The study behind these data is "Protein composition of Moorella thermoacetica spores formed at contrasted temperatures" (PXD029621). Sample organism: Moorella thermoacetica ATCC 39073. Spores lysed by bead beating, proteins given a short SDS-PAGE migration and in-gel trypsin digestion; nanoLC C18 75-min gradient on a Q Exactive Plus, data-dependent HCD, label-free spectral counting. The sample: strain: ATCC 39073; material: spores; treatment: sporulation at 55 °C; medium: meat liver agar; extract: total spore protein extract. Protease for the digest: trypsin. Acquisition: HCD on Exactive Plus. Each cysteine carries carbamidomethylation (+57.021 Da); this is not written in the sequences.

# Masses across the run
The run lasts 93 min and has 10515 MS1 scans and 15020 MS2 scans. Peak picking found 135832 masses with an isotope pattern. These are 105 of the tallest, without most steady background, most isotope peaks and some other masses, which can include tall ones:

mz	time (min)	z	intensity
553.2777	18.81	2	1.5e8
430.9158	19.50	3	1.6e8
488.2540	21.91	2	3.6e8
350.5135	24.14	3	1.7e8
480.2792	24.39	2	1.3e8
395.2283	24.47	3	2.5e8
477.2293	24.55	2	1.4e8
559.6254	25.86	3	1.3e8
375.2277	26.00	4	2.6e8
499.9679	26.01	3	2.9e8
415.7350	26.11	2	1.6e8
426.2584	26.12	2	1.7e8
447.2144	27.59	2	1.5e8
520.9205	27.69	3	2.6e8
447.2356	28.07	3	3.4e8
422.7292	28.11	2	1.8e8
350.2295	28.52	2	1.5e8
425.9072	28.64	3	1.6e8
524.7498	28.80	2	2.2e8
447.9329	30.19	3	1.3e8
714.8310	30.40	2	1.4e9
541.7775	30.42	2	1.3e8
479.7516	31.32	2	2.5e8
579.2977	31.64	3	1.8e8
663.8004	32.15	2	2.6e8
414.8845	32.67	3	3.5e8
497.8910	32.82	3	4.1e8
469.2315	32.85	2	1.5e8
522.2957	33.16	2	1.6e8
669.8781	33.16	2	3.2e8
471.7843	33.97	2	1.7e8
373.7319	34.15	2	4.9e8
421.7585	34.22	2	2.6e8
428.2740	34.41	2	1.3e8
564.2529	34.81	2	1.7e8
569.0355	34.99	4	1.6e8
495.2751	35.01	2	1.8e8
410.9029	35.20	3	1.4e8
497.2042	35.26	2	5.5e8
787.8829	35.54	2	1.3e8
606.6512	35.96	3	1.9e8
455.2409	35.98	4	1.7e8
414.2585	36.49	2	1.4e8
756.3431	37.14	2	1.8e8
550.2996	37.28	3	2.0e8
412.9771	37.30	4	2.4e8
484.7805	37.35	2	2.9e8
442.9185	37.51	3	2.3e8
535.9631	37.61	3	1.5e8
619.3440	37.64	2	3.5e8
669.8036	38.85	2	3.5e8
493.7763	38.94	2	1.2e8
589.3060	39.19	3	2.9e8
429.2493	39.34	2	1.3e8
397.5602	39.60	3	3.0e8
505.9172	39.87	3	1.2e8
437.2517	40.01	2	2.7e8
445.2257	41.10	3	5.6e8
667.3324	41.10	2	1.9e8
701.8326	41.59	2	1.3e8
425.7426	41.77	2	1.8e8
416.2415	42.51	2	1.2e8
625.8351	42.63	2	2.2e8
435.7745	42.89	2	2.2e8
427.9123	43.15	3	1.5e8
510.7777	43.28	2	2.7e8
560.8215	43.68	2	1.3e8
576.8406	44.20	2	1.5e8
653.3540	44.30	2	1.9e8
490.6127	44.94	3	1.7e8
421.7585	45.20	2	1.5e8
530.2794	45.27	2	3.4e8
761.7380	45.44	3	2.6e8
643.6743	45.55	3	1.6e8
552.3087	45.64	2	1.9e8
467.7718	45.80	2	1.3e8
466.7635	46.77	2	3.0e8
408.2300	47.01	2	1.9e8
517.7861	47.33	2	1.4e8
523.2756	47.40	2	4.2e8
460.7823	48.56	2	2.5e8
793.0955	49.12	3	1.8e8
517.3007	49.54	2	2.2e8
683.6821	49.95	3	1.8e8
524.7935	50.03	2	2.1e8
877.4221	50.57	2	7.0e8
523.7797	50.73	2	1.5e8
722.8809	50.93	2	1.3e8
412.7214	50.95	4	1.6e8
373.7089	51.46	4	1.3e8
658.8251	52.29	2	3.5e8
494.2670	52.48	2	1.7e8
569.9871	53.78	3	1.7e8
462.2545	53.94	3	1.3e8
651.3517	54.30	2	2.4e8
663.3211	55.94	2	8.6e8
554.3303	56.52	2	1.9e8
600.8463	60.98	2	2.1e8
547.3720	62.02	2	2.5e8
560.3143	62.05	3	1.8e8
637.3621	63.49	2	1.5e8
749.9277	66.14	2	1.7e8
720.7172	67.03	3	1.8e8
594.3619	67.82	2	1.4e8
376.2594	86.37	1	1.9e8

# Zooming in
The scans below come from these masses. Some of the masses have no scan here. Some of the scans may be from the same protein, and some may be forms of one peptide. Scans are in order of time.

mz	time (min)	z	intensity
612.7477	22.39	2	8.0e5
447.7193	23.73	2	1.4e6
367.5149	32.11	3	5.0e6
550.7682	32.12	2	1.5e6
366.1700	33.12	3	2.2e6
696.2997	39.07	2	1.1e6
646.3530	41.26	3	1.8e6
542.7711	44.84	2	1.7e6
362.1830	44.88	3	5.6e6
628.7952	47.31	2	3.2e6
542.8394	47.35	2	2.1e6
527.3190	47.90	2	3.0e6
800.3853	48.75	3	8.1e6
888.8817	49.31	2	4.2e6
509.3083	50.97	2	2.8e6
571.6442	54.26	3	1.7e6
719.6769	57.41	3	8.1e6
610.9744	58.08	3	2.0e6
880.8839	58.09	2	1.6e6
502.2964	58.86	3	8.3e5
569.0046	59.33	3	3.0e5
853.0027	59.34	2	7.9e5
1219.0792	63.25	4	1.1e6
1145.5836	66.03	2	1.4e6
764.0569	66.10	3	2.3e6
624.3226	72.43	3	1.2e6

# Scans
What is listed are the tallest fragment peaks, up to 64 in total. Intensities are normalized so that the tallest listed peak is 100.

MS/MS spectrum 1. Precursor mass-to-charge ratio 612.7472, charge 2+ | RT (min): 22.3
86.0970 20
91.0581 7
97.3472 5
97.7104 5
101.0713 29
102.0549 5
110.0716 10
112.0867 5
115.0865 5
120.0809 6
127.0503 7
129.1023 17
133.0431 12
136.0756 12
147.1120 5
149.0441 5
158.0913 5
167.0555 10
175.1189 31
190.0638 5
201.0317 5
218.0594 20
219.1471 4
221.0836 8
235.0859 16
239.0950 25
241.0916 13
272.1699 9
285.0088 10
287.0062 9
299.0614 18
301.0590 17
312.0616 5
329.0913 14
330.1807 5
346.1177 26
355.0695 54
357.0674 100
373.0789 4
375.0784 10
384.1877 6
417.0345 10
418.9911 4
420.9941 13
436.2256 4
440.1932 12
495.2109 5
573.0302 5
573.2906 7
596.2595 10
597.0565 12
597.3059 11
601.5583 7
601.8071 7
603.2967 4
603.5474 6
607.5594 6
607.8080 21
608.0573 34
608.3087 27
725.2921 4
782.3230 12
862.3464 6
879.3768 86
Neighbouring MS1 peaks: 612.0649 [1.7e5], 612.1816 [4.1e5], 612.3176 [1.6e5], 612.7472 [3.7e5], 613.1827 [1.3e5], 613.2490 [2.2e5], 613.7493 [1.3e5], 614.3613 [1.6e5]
Annotated peaks:
y1	175.12
y3	436.23
y4	596.26
y6	782.32
y7	879.38
y7²⁺	440.19
b2	218.06
b3	346.12
y1-NH3	158.09
y7-NH3	862.35
y8-H2O²⁺	495.21
b3-NH3	329.09
a1	133.04
a2	190.06
immonium Q	101.07
immonium E	102.05
immonium R-NH3	112.09
immonium F	120.08
Peptide candidates:
* CGQPGECFNR, probability 0.99
Protein: Cobalt-factor II C20-methyltransferase (Moth_1091, Q2RJI4)

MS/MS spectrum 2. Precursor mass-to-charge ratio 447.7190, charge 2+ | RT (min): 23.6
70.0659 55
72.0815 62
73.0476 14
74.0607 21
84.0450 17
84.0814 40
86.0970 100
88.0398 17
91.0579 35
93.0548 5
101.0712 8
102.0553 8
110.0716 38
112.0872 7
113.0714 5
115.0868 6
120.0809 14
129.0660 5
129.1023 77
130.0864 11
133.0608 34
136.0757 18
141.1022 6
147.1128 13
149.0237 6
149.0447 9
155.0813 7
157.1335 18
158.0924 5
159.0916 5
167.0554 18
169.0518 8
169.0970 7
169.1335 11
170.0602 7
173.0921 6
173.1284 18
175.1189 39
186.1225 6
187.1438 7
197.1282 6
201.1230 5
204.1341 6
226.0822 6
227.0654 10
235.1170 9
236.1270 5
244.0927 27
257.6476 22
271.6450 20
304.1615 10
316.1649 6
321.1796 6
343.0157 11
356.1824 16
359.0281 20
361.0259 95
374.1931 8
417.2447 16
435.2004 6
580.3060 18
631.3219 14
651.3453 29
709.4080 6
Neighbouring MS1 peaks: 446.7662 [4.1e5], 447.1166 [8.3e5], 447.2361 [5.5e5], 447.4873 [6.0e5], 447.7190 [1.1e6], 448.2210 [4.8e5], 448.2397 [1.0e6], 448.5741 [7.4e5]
Annotated peaks:
y1	175.12
y2	304.16
y3	417.24
y4	580.31
y5	651.35
b2	244.09
y1-NH3	158.09
b2-H2O	226.08
b2-NH3	227.07
a1	88.04
immonium E-H2O	84.05
immonium L/I	86.10
immonium Q	101.07
immonium E	102.06
immonium R-NH3	112.09
immonium Y	136.08
Peptide candidates:
* DQAYLER, probability 0.99
Protein: Cobalt-factor II C20-methyltransferase (Moth_1091, Q2RJI4)

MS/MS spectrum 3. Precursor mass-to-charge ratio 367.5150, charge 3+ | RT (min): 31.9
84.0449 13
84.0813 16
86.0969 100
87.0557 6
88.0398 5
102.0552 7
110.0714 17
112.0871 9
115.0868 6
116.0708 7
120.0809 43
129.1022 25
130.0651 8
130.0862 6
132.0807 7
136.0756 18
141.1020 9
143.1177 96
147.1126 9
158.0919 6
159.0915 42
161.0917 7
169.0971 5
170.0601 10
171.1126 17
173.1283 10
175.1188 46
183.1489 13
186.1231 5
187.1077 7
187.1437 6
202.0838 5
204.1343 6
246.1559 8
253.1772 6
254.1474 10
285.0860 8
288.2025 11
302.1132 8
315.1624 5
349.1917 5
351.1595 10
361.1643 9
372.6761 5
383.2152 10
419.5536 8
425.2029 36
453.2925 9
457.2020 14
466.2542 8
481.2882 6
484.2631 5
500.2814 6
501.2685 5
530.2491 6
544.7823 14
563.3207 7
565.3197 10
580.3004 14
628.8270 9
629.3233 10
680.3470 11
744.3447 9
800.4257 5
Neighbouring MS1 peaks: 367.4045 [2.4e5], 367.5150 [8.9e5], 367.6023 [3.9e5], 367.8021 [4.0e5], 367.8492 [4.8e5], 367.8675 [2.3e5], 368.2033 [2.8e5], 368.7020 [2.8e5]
Annotated peaks:
y1	175.12
y2	246.16
y3	383.22
y4	530.25
y5	629.32
y5²⁺	315.16
y6	744.34
y6²⁺	372.68
b2	171.11
y1-NH3	158.09
y4-CH4SO	466.25
y5-CH4SO	565.32
y6-CH4SO	680.35
y7-NH3²⁺	457.20
a2	143.12
immonium D	88.04
immonium H	110.07
immonium R-NH3	112.09
immonium W	159.09
Peptide candidates:
* AVWDVM(+15.99)HAR, probability 0.99
Protein: Coat F (Moth_1782, Q2RHK6)

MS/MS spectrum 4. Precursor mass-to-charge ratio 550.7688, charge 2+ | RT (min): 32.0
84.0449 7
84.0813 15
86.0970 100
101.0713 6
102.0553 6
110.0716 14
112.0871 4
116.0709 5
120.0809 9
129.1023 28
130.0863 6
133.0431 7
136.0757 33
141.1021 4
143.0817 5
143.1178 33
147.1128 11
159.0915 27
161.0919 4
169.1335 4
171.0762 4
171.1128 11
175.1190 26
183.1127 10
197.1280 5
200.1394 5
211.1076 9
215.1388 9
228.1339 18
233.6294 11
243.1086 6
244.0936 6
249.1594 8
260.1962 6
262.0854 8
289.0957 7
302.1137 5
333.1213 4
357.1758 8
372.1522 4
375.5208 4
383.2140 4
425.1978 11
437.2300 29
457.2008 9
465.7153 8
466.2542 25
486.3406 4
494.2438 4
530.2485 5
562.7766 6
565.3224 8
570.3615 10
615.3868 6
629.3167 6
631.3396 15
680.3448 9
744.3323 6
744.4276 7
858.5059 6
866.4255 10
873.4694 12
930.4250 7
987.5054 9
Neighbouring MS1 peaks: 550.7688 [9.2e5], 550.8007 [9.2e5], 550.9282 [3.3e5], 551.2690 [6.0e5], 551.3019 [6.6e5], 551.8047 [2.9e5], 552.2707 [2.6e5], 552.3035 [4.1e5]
The same neutral mass as scan 3, at another charge and at about the same time. Recurring here: scan 3's b2, y1, y3, y4 and y5.
Annotated peaks:
y1	175.12
y3	383.21
y4	530.25
y5	629.32
y7	930.43
y7²⁺	465.72
b2	171.11
y4-CH4SO	466.25
y5-CH4SO	565.32
y6-CH4SO	680.34
y7-CH4SO	866.43
y7-NH3²⁺	457.20
a2	143.12
immonium H	110.07
immonium R-NH3	112.09
immonium W	159.09
Peptide candidates:
* AVWDVM(+15.99)HAR, probability 0.99
Protein: Coat F (Moth_1782, Q2RHK6)

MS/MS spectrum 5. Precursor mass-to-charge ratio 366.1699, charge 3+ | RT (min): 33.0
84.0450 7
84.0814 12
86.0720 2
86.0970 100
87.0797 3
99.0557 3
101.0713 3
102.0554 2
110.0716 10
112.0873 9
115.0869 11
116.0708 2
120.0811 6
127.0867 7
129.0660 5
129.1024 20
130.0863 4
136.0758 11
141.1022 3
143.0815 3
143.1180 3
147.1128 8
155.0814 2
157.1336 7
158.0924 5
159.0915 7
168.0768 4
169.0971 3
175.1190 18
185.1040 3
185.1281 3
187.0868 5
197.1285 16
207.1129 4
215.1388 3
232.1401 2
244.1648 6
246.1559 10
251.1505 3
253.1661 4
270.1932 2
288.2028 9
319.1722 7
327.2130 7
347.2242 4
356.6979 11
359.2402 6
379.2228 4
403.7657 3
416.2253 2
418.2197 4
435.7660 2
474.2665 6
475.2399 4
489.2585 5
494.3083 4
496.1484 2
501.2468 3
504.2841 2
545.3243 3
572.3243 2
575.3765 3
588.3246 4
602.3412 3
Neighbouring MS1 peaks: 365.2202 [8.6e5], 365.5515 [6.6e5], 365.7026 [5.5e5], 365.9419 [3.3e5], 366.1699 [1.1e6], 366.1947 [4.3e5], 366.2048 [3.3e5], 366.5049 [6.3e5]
Annotated peaks: none made
Peptide candidates: no reliable match

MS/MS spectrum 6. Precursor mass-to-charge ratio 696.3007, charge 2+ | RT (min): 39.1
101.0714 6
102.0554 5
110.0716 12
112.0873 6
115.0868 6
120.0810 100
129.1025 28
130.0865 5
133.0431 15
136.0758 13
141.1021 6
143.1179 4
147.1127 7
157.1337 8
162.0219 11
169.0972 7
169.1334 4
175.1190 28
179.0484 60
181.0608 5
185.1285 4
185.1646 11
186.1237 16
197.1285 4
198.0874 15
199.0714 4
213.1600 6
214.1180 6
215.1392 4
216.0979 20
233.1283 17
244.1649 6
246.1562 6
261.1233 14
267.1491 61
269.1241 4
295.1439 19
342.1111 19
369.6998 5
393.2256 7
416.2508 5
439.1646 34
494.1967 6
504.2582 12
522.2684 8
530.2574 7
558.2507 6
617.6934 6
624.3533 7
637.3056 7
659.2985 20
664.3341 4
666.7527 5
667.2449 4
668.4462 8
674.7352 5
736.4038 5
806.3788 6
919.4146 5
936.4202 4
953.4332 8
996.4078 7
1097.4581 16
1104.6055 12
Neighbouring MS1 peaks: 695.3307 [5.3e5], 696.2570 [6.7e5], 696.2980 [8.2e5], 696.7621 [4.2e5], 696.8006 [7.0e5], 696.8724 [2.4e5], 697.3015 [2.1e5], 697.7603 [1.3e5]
Annotated peaks:
y1	179.05
y2	342.11
y3	439.16
y8	996.41
y9	1097.46
b2	295.14
b8	953.43
b7-H2O	806.38
a2	267.15
PY-CO internal	233.13
PY internal	261.12
immonium E	102.06
immonium F	120.08
immonium C(cam)	133.04
immonium Y	136.08
Peptide candidates:
* FFTGNKEEPYC, probability 0.99
Protein: DUF86 domain-containing protein (Moth_0186, Q2RM18)

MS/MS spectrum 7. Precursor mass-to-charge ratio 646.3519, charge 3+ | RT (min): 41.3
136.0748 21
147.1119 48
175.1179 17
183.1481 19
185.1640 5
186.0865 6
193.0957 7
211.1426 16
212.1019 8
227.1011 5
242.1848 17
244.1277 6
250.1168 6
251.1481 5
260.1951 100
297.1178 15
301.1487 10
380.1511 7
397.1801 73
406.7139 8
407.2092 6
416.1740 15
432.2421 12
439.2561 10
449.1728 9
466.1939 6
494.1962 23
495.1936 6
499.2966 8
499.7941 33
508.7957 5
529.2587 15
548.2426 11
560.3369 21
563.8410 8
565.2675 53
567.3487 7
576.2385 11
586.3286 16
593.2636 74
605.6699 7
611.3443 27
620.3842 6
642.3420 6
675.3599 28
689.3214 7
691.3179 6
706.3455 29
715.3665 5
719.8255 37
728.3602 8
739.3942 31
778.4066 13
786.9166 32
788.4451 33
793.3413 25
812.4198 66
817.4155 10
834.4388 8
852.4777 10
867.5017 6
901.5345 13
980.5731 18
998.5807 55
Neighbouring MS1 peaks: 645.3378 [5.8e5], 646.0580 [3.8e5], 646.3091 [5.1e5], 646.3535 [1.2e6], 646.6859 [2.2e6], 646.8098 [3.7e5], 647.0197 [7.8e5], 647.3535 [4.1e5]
Annotated peaks: none made
Peptide candidates: no confident match

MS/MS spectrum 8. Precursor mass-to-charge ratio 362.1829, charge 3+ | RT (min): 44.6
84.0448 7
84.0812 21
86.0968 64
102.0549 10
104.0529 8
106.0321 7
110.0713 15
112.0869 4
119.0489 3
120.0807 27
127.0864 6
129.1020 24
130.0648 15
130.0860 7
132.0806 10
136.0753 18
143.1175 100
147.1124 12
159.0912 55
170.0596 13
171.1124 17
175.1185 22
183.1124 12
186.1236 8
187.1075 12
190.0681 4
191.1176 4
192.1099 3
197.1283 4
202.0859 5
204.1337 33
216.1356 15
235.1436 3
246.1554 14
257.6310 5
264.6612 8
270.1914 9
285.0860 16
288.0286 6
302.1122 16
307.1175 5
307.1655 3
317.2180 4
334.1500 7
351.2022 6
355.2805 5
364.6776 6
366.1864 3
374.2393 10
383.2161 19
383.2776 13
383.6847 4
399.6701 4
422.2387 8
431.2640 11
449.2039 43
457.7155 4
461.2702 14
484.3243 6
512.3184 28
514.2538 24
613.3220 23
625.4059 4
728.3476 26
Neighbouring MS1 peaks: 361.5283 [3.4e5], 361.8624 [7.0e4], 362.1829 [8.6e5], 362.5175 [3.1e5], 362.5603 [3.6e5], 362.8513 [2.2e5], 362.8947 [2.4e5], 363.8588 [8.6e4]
Compared with scan 4, the neutral mass is about 16.00 Da lighter. Shared peaks include that scan's b2, y1 and y3. Shifted by that mass, divided by the ion's charge: that scan's y4 to 514.25, y5 to 613.32, y7²⁺ to 457.72.
Annotated peaks:
y1	175.12
y2	246.16
y3	383.22
y3²⁺	192.11
y4	514.25
y4²⁺	257.63
y5	613.32
y5²⁺	307.17
y6	728.35
y6²⁺	364.68
y7²⁺	457.72
b2	171.11
y3-NH3	366.19
y7-NH3²⁺	449.20
a2	143.12
WD internal	302.11
immonium M	104.05
immonium H	110.07
immonium R-NH3	112.09
immonium W	159.09
Peptide candidates:
* AVWDVMHAR, probability 0.99
Protein: Coat F (Moth_1782, Q2RHK6)

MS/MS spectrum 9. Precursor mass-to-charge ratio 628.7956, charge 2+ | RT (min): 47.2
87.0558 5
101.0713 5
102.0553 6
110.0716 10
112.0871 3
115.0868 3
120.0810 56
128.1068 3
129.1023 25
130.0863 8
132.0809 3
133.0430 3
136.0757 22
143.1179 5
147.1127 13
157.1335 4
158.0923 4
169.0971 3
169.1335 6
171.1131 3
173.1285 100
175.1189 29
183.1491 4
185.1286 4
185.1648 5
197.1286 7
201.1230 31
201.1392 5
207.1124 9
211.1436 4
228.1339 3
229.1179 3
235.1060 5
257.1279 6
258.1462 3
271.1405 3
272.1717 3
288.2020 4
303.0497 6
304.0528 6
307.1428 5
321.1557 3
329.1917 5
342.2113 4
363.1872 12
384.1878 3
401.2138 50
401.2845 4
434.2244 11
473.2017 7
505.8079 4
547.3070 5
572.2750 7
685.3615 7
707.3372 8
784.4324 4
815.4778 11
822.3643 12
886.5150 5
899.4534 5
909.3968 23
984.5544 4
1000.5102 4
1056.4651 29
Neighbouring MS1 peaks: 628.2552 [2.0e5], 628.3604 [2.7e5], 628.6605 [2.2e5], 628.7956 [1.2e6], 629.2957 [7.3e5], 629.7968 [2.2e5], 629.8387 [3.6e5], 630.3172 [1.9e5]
Annotated peaks:
y1	147.11
y3	363.19
y4	434.22
y5	547.31
y6	707.34
y7	822.36
y8	909.40
y9	1056.47
b2	201.12
y1-H2O	129.10
y1-NH3	130.09
y2-H2O	258.15
a2	173.13
LA-CO internal	157.13
LA internal	185.13
FS-CO internal	207.11
FS internal	235.11
immonium E	102.06
immonium F	120.08
immonium C(cam)	133.04
Peptide candidates:
* SIFSDCLASEK, probability 0.99
Protein: Coat F (Moth_1782, Q2RHK6)

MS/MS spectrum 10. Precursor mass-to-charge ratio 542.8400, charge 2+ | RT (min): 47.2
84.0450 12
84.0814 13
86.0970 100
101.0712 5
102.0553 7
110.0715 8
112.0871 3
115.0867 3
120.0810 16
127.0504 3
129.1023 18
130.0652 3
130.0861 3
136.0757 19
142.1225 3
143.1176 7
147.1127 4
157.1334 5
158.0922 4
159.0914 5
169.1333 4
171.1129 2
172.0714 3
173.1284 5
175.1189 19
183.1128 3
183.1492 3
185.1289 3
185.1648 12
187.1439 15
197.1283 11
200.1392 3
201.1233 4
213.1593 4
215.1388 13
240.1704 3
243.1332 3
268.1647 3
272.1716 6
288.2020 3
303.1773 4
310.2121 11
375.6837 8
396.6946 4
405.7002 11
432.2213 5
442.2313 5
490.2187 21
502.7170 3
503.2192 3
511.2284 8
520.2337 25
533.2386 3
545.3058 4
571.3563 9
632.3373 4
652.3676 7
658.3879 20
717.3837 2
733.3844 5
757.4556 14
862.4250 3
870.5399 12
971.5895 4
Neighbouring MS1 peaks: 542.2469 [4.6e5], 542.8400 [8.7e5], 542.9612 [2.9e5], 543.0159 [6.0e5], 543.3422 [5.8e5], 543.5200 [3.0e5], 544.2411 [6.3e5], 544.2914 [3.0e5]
Annotated peaks:
y1	175.12
y5	571.36
y6	658.39
y7	757.46
y8	870.54
y9	971.59
b2	215.14
y1-NH3	158.09
b2-H2O	197.13
b3-H2O	310.21
a2	187.14
VT-CO internal	173.13
VT-H2O internal	183.11
LV-CO internal	185.16
VT internal	201.12
LV internal	213.16
immonium L/I	86.10
immonium R-NH3	112.09
Peptide candidates:
* ITLVSPVVTR, probability 0.98
Protein: precorrin-2 dehydrogenase (Moth_1251, Q2RJ24)

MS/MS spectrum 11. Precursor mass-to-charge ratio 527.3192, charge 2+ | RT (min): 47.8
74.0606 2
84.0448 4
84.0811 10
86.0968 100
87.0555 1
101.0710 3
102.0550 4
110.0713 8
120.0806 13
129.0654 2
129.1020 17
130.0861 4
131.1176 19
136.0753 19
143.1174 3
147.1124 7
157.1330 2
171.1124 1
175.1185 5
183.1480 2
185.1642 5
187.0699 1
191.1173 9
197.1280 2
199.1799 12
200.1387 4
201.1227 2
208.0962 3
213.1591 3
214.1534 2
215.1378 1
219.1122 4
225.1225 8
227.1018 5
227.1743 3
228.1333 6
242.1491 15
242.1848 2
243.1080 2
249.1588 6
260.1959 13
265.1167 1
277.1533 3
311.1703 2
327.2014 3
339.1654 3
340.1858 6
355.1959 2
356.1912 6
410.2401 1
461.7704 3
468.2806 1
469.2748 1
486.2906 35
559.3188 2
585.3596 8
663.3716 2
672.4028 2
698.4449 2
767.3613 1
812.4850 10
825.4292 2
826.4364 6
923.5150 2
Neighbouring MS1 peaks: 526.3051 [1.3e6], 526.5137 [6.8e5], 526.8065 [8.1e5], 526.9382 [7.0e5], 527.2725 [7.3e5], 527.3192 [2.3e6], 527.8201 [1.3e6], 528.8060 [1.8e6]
Annotated peaks:
y1	147.11
y2	260.20
y4	486.29
y5	585.36
y6	698.44
y7	812.49
b2	242.15
b3	356.19
b4	469.27
y1-H2O	129.10
y1-NH3	130.09
y2-H2O	242.18
y4-H2O	468.28
y8-NH3	923.52
y8-H2O²⁺	461.77
b2-NH3	225.12
b3-NH3	339.17
a2	214.15
IV-CO internal	185.16
VP internal	197.13
NI-CO internal	200.14
IV internal	213.16
PE internal	227.10
NI internal	228.13
QN internal	243.11
NIV internal	327.20
PEL internal	340.19
immonium E-H2O	84.04
immonium K-NH3	84.08
immonium L/I	86.10
immonium N	87.06
immonium Q	101.07
immonium E	102.06
Peptide candidates:
* LQNIVPELK, probability 0.99
Protein: Cobalt-factor II C20-methyltransferase (Moth_1091, Q2RJI4)

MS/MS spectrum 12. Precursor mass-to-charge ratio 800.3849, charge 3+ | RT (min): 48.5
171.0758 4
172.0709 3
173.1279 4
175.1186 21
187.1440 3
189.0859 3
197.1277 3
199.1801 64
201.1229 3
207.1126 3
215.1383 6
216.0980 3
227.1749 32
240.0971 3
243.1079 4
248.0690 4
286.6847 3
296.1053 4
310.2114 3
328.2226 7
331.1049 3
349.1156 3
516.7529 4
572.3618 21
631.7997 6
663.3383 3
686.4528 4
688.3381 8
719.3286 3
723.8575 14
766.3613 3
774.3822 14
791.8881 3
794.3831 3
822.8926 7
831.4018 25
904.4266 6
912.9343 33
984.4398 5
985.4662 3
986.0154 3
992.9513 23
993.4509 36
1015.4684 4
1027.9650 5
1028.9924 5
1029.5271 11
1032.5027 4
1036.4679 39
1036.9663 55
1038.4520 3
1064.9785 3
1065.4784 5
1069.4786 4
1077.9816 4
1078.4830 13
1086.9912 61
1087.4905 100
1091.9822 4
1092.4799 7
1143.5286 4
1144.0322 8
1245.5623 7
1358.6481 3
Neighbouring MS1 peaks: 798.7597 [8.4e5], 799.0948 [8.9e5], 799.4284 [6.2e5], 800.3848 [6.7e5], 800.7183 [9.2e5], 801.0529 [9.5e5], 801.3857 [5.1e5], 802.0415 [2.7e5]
Annotated peaks:
y1	175.12
y4	572.36
y4²⁺	286.68
y8	1032.50
y8²⁺	516.75
y10²⁺	631.80
y11²⁺	688.34
y12²⁺	723.86
y13²⁺	774.38
y14²⁺	831.40
y15²⁺	912.93
y16²⁺	992.95
y17²⁺	1036.47
y18²⁺	1086.99
y19²⁺	1143.53
b2	227.17
b3	328.22
y8-NH3	1015.47
y10-NH3	1245.56
y11-NH3	1358.65
y14-NH3²⁺	822.89
y15-NH3²⁺	904.43
y16-NH3²⁺	984.44
y18-H2O²⁺	1077.98
y18-NH3²⁺	1078.48
b3-H2O	310.21
a2	199.18
parent-H2O³⁺	794.38
TS-H2O internal	171.08
LT-CO internal	187.14
TS internal	189.09
LT-H2O internal	197.13
LT internal	215.14
NT internal	216.10
SC internal	248.07
TSC-H2O internal	331.10
TSC internal	349.12
y16²⁺+i	993.45
y17²⁺+i	1036.97
y18²⁺+i	1087.49
y19²⁺+i	1144.03
Peptide candidates:
* LLTSCYNTAITECANDQLRR, probability 0.99
Protein: Coat F (Moth_1782, Q2RHK6)

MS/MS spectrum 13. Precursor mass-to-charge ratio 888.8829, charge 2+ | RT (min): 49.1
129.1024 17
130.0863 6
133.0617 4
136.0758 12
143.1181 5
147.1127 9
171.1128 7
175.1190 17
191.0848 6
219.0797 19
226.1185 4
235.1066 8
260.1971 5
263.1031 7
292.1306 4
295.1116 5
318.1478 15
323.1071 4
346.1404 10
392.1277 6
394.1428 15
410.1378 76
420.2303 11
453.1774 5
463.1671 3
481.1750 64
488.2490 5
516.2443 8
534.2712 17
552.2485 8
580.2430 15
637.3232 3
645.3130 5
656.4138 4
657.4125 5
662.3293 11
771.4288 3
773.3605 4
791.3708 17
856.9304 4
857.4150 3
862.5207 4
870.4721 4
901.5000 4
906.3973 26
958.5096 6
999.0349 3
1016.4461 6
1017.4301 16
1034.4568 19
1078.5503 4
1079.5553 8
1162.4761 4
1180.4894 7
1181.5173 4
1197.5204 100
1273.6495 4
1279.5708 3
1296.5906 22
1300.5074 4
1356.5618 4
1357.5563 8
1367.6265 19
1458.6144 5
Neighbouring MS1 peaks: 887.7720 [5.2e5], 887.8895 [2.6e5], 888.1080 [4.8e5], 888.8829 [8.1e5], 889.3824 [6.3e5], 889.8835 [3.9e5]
Annotated peaks:
y1	147.11
y2	260.20
y3	420.23
y4	534.27
y5	662.33
y6	791.37
y7	906.40
y8	1034.46
y9	1197.52
y10	1296.59
y11	1367.63
b2	263.10
b3	410.14
b4	481.18
b5	580.24
y1-H2O	129.10
y1-NH3	130.09
y6-H2O	773.36
y8-H2O	1016.45
y8-NH3	1017.43
y9-NH3	1180.49
y10-NH3	1279.57
b3-CH4SO	346.14
b3-H2O	392.13
b4-H2O	463.17
b5-CH4SO	516.24
a2	235.11
a4	453.18
a5	552.25
AV-CO internal	143.12
AV internal	171.11
M(+15.99)A-CO internal	191.08
M(+15.99)A internal	219.08
YQ internal	292.13
FM(+15.99) internal	295.11
M(+15.99)AV internal	318.15
immonium Y	136.08
Peptide candidates:
* DFM(+15.99)AVYQDEQNCLK, probability 0.99
Protein: Coat F (Moth_1782, Q2RHK6)

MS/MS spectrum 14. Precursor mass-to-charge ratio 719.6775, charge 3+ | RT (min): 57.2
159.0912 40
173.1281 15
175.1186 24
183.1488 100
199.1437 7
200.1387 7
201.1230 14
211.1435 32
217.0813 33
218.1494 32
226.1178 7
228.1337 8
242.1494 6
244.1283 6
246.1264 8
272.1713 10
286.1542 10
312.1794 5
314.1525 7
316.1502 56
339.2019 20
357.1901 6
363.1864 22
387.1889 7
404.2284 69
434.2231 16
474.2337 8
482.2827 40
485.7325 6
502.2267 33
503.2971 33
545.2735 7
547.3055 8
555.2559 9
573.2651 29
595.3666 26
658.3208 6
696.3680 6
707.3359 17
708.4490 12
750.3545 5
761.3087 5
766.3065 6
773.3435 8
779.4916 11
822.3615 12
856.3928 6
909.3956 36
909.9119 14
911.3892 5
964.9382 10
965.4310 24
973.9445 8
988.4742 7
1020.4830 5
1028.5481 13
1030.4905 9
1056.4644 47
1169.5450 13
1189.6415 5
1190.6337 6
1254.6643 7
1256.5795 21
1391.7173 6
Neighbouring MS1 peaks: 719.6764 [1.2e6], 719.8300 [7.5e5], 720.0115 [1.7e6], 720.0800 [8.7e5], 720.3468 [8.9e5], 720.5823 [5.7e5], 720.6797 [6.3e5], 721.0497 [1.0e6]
Compared with scan 9, this peptide measures about 900.43 Da heavier. The peaks in common include scan 9's y3, y4, y5, y6, y7, y8 and y9.
Annotated peaks:
y3	363.19
y4	434.22
y5	547.31
y6	707.34
y7	822.36
y8	909.40
y9	1056.46
y10	1169.55
y11	1256.58
y13²⁺	750.35
y16²⁺	909.91
y17²⁺	973.94
y18²⁺	1030.49
b2	211.14
b3	339.20
b6	658.32
b7	773.34
b9	988.47
y17-H2O²⁺	964.94
y17-NH3²⁺	965.43
b9-H2O²⁺	485.73
a2	183.15
SI-CO internal	173.13
SI internal	201.12
SE internal	217.08
IQ internal	242.15
DK internal	244.13
Peptide candidates:
* PIQGFDDKSIFSDCLASEK, probability 0.99
Protein: Coat F (Moth_1782, Q2RHK6)

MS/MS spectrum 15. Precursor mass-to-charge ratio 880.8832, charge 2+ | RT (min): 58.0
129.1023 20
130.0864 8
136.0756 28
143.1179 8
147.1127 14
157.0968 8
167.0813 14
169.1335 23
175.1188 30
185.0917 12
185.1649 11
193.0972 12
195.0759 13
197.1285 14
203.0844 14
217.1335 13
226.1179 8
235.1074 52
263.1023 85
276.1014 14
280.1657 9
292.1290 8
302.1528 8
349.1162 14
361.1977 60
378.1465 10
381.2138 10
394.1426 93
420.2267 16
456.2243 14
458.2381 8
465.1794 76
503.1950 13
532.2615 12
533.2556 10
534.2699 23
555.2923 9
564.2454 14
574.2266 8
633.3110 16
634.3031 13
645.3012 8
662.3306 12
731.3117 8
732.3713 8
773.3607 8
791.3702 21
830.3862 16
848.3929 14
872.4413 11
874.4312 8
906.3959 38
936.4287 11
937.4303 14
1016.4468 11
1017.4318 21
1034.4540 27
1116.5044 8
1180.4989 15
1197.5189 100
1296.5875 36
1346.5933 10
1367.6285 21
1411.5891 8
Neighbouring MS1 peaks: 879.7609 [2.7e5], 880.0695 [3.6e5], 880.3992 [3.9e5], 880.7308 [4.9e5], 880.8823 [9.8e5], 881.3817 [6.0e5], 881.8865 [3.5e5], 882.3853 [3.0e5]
Against scan 13, the neutral mass is about 16.00 Da lighter. Recurring here: that scan's y4, y5, y6, y7, y8, y9, y10 and y11. Moved by the same mass: scan 13's b3 to 394.14, b4 to 465.18, b5 to 564.25.
Annotated peaks:
y1	147.11
y3	420.23
y4	534.27
y5	662.33
y6	791.37
y7	906.40
y8	1034.45
y9	1197.52
y10	1296.59
y11	1367.63
b2	263.10
b3	394.14
b4	465.18
b5	564.25
y1-H2O	129.10
y1-NH3	130.09
y5-NH3	645.30
y6-H2O	773.36
y8-H2O	1016.45
y8-NH3	1017.43
y9-NH3	1180.50
a2	235.11
MA internal	203.08
YQ internal	292.13
MAV internal	302.15
immonium Y	136.08
Peptide candidates:
* DFMAVYQDEQNCLK, probability 0.99
Protein: Coat F (Moth_1782, Q2RHK6)

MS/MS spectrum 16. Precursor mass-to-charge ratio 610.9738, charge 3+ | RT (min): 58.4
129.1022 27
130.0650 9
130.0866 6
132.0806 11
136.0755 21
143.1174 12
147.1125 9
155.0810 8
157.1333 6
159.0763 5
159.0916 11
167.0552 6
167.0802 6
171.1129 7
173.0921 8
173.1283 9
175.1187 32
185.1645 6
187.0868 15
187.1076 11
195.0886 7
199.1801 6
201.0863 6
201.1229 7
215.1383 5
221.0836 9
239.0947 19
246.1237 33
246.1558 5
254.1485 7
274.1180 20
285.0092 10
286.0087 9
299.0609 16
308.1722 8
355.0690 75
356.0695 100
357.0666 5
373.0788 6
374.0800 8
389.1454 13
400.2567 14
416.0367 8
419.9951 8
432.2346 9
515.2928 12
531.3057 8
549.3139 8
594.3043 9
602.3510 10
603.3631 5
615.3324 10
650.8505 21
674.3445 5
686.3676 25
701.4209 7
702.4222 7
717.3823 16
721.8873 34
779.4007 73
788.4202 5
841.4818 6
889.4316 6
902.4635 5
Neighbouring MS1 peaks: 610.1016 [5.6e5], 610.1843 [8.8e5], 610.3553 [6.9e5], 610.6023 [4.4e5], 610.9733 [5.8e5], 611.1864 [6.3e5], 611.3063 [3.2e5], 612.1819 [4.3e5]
Annotated peaks:
y1	175.12
y9²⁺	515.29
y11²⁺	615.33
y12²⁺	650.85
y13²⁺	686.37
y14²⁺	721.89
y15²⁺	779.40
b2	274.12
b3	389.15
a2	246.12
immonium W	159.09
Peptide candidates:
* SWDAAAAELRENLATGR, probability 0.90
Protein: Cobalt-factor II C20-methyltransferase (Moth_1091, Q2RJI4)

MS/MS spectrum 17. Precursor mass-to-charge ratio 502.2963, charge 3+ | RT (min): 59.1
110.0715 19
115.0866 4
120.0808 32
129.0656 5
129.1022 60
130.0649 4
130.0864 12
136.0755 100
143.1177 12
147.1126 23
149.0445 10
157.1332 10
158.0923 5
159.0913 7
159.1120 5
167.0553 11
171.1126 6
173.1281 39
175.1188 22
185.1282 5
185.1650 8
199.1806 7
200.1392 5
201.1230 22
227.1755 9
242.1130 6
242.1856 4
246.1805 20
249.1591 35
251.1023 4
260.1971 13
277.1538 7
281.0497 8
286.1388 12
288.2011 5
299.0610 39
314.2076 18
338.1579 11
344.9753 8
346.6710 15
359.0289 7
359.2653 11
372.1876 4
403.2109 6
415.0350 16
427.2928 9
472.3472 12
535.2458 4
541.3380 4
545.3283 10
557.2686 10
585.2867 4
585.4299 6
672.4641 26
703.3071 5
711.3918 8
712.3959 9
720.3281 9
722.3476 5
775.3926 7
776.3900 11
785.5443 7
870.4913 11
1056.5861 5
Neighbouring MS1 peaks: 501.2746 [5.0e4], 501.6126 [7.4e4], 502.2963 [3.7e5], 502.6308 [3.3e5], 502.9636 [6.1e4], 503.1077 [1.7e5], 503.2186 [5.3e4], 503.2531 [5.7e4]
Annotated peaks:
y1	147.11
y2	246.18
y3	359.27
y4	472.35
y5	585.43
y6	672.46
y7	785.54
b5	557.27
b6	720.33
y1-H2O	129.10
y1-NH3	130.09
b6-NH3	703.31
a2	158.09
LSL internal	314.21
KQD internal	372.19
LSLI internal	427.29
KQDY internal	535.25
immonium Y	136.08
Peptide candidates:
* GQKQDYLSLIIVK, probability 0.99
Protein: Cobalt-factor II C20-methyltransferase (Moth_1091, Q2RJI4)

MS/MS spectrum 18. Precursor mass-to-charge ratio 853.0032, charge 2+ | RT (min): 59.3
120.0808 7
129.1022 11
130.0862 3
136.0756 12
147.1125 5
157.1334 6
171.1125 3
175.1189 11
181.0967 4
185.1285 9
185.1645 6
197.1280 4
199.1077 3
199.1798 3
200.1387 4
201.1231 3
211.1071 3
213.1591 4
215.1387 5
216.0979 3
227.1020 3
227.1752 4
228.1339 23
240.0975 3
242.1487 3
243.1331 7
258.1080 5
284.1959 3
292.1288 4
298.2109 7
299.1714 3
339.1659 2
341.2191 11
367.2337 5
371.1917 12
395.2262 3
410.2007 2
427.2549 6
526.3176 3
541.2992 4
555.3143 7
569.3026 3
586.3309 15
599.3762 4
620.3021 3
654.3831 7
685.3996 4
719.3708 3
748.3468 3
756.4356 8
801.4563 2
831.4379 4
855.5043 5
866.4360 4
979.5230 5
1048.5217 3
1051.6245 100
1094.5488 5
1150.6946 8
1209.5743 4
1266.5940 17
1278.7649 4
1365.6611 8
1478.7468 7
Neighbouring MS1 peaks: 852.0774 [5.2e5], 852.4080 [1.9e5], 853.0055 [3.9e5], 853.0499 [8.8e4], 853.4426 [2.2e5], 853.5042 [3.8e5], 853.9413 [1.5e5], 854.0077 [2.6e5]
Annotated peaks:
y1	175.12
y5	586.33
y6	685.40
y7	756.44
y8	855.50
y10	1051.62
y10²⁺	526.32
y11	1150.69
b2	185.13
b3	298.21
b4	427.25
b5	555.31
b6	654.38
y5-NH3	569.30
a2	157.13
VA internal	171.11
VP internal	197.13
IL-CO internal	199.18
QV-CO internal	200.14
LE-CO internal	215.14
SQ internal	216.10
IL internal	227.18
QV internal	228.13
EQ-H2O internal	240.10
LE internal	243.13
EQ internal	258.11
PVVA internal	367.23
LEQ internal	371.19
Peptide candidates:
* AILEQVPVVAVPVSQR, probability 0.99
Protein: Cobalt-factor II C20-methyltransferase (Moth_1091, Q2RJI4)

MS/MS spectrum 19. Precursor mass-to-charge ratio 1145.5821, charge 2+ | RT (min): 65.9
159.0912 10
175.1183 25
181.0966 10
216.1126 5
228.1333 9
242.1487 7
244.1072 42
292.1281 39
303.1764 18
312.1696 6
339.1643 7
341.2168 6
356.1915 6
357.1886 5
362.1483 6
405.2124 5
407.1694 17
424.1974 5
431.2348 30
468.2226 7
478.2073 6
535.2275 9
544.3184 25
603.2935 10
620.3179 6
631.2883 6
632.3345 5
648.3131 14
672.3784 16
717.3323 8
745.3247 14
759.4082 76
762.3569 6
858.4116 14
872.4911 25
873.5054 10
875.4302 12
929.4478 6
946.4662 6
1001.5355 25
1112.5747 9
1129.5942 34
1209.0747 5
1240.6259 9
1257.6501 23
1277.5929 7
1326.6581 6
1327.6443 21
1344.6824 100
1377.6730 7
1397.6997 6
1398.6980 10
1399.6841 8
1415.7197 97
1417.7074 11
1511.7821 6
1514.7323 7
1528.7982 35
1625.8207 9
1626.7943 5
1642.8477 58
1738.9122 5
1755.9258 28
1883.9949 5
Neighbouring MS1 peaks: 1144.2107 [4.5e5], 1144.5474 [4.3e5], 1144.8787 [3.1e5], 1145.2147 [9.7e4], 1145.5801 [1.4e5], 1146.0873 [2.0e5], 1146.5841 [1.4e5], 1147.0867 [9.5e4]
Annotated peaks:
y1	175.12
y2	303.18
y3	431.23
y4	544.32
y5	672.38
y6	759.41
y7	872.49
y8	1001.54
y9	1129.59
y10	1257.65
y11	1344.68
y12	1415.72
y13	1528.80
y14	1642.85
y15	1755.93
y16	1883.99
b2	244.11
b3	407.17
b4	535.23
b5	648.31
b6	762.36
b7	875.43
b8	946.47
y9-NH3	1112.57
y10-NH3	1240.63
y10-H2O²⁺	620.32
y11-NH3	1327.64
y12-H2O	1397.70
y12-NH3	1398.70
y13-NH3	1511.78
y14-NH3	1625.82
y15-NH3	1738.91
b5-NH3	631.29
b6-NH3	745.32
b7-NH3	858.41
b8-NH3	929.45
b13-NH3	1514.73
a2	216.11
LN internal	228.13
QL internal	242.15
YQ internal	292.13
LNL internal	341.22
QLN internal	356.19
YQL internal	405.21
WYQ internal	478.21
immonium W	159.09
Peptide candidates:
* GWYQLNLASQQEISQLQQR, probability 0.99
Protein: Coat F (Moth_1782, Q2RHK6)

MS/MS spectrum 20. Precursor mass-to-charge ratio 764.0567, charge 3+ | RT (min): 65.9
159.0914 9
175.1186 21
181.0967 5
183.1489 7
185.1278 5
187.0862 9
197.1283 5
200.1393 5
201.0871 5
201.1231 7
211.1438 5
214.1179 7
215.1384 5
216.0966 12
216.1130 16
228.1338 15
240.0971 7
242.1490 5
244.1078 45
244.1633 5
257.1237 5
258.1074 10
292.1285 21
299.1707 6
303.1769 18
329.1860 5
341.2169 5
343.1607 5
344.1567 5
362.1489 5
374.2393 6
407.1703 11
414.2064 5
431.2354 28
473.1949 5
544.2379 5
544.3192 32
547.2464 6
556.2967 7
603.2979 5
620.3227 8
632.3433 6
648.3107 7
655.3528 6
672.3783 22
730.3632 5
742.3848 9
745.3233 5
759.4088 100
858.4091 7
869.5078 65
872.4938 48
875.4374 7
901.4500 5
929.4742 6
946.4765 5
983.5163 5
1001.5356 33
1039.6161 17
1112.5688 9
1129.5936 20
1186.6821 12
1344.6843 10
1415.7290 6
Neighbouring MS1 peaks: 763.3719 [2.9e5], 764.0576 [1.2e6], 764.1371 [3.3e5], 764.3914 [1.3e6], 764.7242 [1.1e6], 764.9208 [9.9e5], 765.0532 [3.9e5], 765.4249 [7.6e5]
The same neutral mass as scan 19, in a different charge state and at about the same time. Recurring here: that scan's y4, y5, y6, y7, y8, y9, y11 and y12.
Annotated peaks:
y1	175.12
y2	303.18
y3	431.24
y4	544.32
y5	672.38
y6	759.41
y7	872.49
y8	1001.54
y9	1129.59
y11	1344.68
y12	1415.73
b2	244.11
b3	407.17
b5	648.31
b7	875.44
b8	946.48
y3-NH3	414.21
y5-NH3	655.35
y6-NH3	742.38
y8-H2O	983.52
y9-NH3	1112.57
y9-H2O²⁺	556.30
y10-H2O²⁺	620.32
b6-NH3	745.32
b7-NH3	858.41
a2	216.11
LA internal	185.13
LN-CO internal	200.14
IS internal	201.12
SQ internal	216.10
LN internal	228.13
QE-H2O internal	240.10
QL internal	242.15
QQ internal	257.12
QE internal	258.11
YQ internal	292.13
NLA internal	299.17
LNL internal	341.22
SQQ internal	344.16
SQQE internal	473.19
immonium W	159.09
Peptide candidates:
* GWYQLNLASQQEISQLQQR, probability 0.99
Protein: Coat F (Moth_1782, Q2RHK6)
Likely co-fragmented peptide: AAAEFGIPVIADGGIK [z=2] - b3 214.12, b4 343.16, y4 374.24, b6 547.25, y9 869.51, y11 1039.62, y12 1186.68

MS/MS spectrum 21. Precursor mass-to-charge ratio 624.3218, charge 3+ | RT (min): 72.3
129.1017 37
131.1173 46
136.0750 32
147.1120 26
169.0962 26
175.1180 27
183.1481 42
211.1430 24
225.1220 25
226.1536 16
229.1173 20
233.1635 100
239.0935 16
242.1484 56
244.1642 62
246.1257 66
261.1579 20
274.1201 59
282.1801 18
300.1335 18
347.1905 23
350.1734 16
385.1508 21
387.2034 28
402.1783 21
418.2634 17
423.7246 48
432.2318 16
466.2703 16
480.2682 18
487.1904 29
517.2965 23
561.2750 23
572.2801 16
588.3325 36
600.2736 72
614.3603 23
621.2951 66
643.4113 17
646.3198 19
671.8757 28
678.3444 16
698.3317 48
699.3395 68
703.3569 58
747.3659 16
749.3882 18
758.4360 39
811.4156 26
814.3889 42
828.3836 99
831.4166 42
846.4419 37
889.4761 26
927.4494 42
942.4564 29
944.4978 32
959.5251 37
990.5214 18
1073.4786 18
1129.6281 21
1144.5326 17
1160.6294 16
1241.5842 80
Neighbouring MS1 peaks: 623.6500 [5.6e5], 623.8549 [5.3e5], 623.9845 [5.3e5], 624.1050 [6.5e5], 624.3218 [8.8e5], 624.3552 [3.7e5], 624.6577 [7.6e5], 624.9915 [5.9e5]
Annotated peaks:
y1	147.11
y3	347.19
y5	517.30
y6	588.33
y7	703.36
y8	831.42
y9	944.50
b4	487.19
b5	600.27
b6	699.34
b6²⁺	350.17
b7	828.38
b8	927.45
y1-H2O	129.10
y8-NH3	814.39
a5	572.28
AGL internal	242.15
immonium Y	136.08
Peptide candidates:
* HYDAIVEVLQDAGLAEK, probability 0.99
Protein: Cobalt-factor II C20-methyltransferase (Moth_1091, Q2RJI4)

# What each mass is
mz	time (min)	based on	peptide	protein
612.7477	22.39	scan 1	CGQPGECFNR	Cobalt-factor II C20-methyltransferase (Q2RJI4)
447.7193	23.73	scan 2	DQAYLER	Cobalt-factor II C20-methyltransferase (Q2RJI4)
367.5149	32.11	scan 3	AVWDVM(+15.99)HAR	Coat F (Q2RHK6)
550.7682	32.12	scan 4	AVWDVM(+15.99)HAR	Coat F (Q2RHK6)
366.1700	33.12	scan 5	unknown	-
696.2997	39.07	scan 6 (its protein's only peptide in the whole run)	FFTGNKEEPYC	DUF86 domain-containing protein (Q2RM18) (rests on one peptide)
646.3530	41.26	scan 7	unknown	-
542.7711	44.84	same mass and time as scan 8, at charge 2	AVWDVMHAR	Coat F (Q2RHK6)
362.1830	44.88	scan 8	AVWDVMHAR	Coat F (Q2RHK6)
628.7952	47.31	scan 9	SIFSDCLASEK	Coat F (Q2RHK6)
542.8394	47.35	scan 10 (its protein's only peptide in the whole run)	ITLVSPVVTR	precorrin-2 dehydrogenase (Q2RJ24) (rests on one peptide)
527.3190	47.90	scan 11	LQNIVPELK	Cobalt-factor II C20-methyltransferase (Q2RJI4)
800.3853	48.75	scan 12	LLTSCYNTAITECANDQLRR	Coat F (Q2RHK6)
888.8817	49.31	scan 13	DFM(+15.99)AVYQDEQNCLK	Coat F (Q2RHK6)
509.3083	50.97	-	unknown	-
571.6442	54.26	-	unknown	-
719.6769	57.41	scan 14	PIQGFDDKSIFSDCLASEK	Coat F (Q2RHK6)
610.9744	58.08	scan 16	SWDAAAAELRENLATGR	Cobalt-factor II C20-methyltransferase (Q2RJI4)
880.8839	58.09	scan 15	DFMAVYQDEQNCLK	Coat F (Q2RHK6)
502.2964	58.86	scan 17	GQKQDYLSLIIVK	Cobalt-factor II C20-methyltransferase (Q2RJI4)
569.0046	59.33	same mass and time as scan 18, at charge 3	AILEQVPVVAVPVSQR	Cobalt-factor II C20-methyltransferase (Q2RJI4)
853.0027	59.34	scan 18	AILEQVPVVAVPVSQR	Cobalt-factor II C20-methyltransferase (Q2RJI4)
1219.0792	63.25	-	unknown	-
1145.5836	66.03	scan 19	GWYQLNLASQQEISQLQQR	Coat F (Q2RHK6)
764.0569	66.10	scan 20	GWYQLNLASQQEISQLQQR	Coat F (Q2RHK6)
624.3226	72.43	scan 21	HYDAIVEVLQDAGLAEK	Cobalt-factor II C20-methyltransferase (Q2RJI4)

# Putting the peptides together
- Scans 1, 2, 11, 16, 17, 18 and 21: 7 peptides of Cobalt-factor II C20-methyltransferase (Moth_1091, Q2RJI4). These scans cover residues 24-39, 69-92, 115-123, 181-197, 204-213 and 220-232 of its 237 residues.
- Scans 3, 4, 8, 9, 12, 13, 14, 15, 19 and 20: 6 peptides of Coat F (Moth_1782, Q2RHK6). These scans cover residues 2-82 of its 114 residues.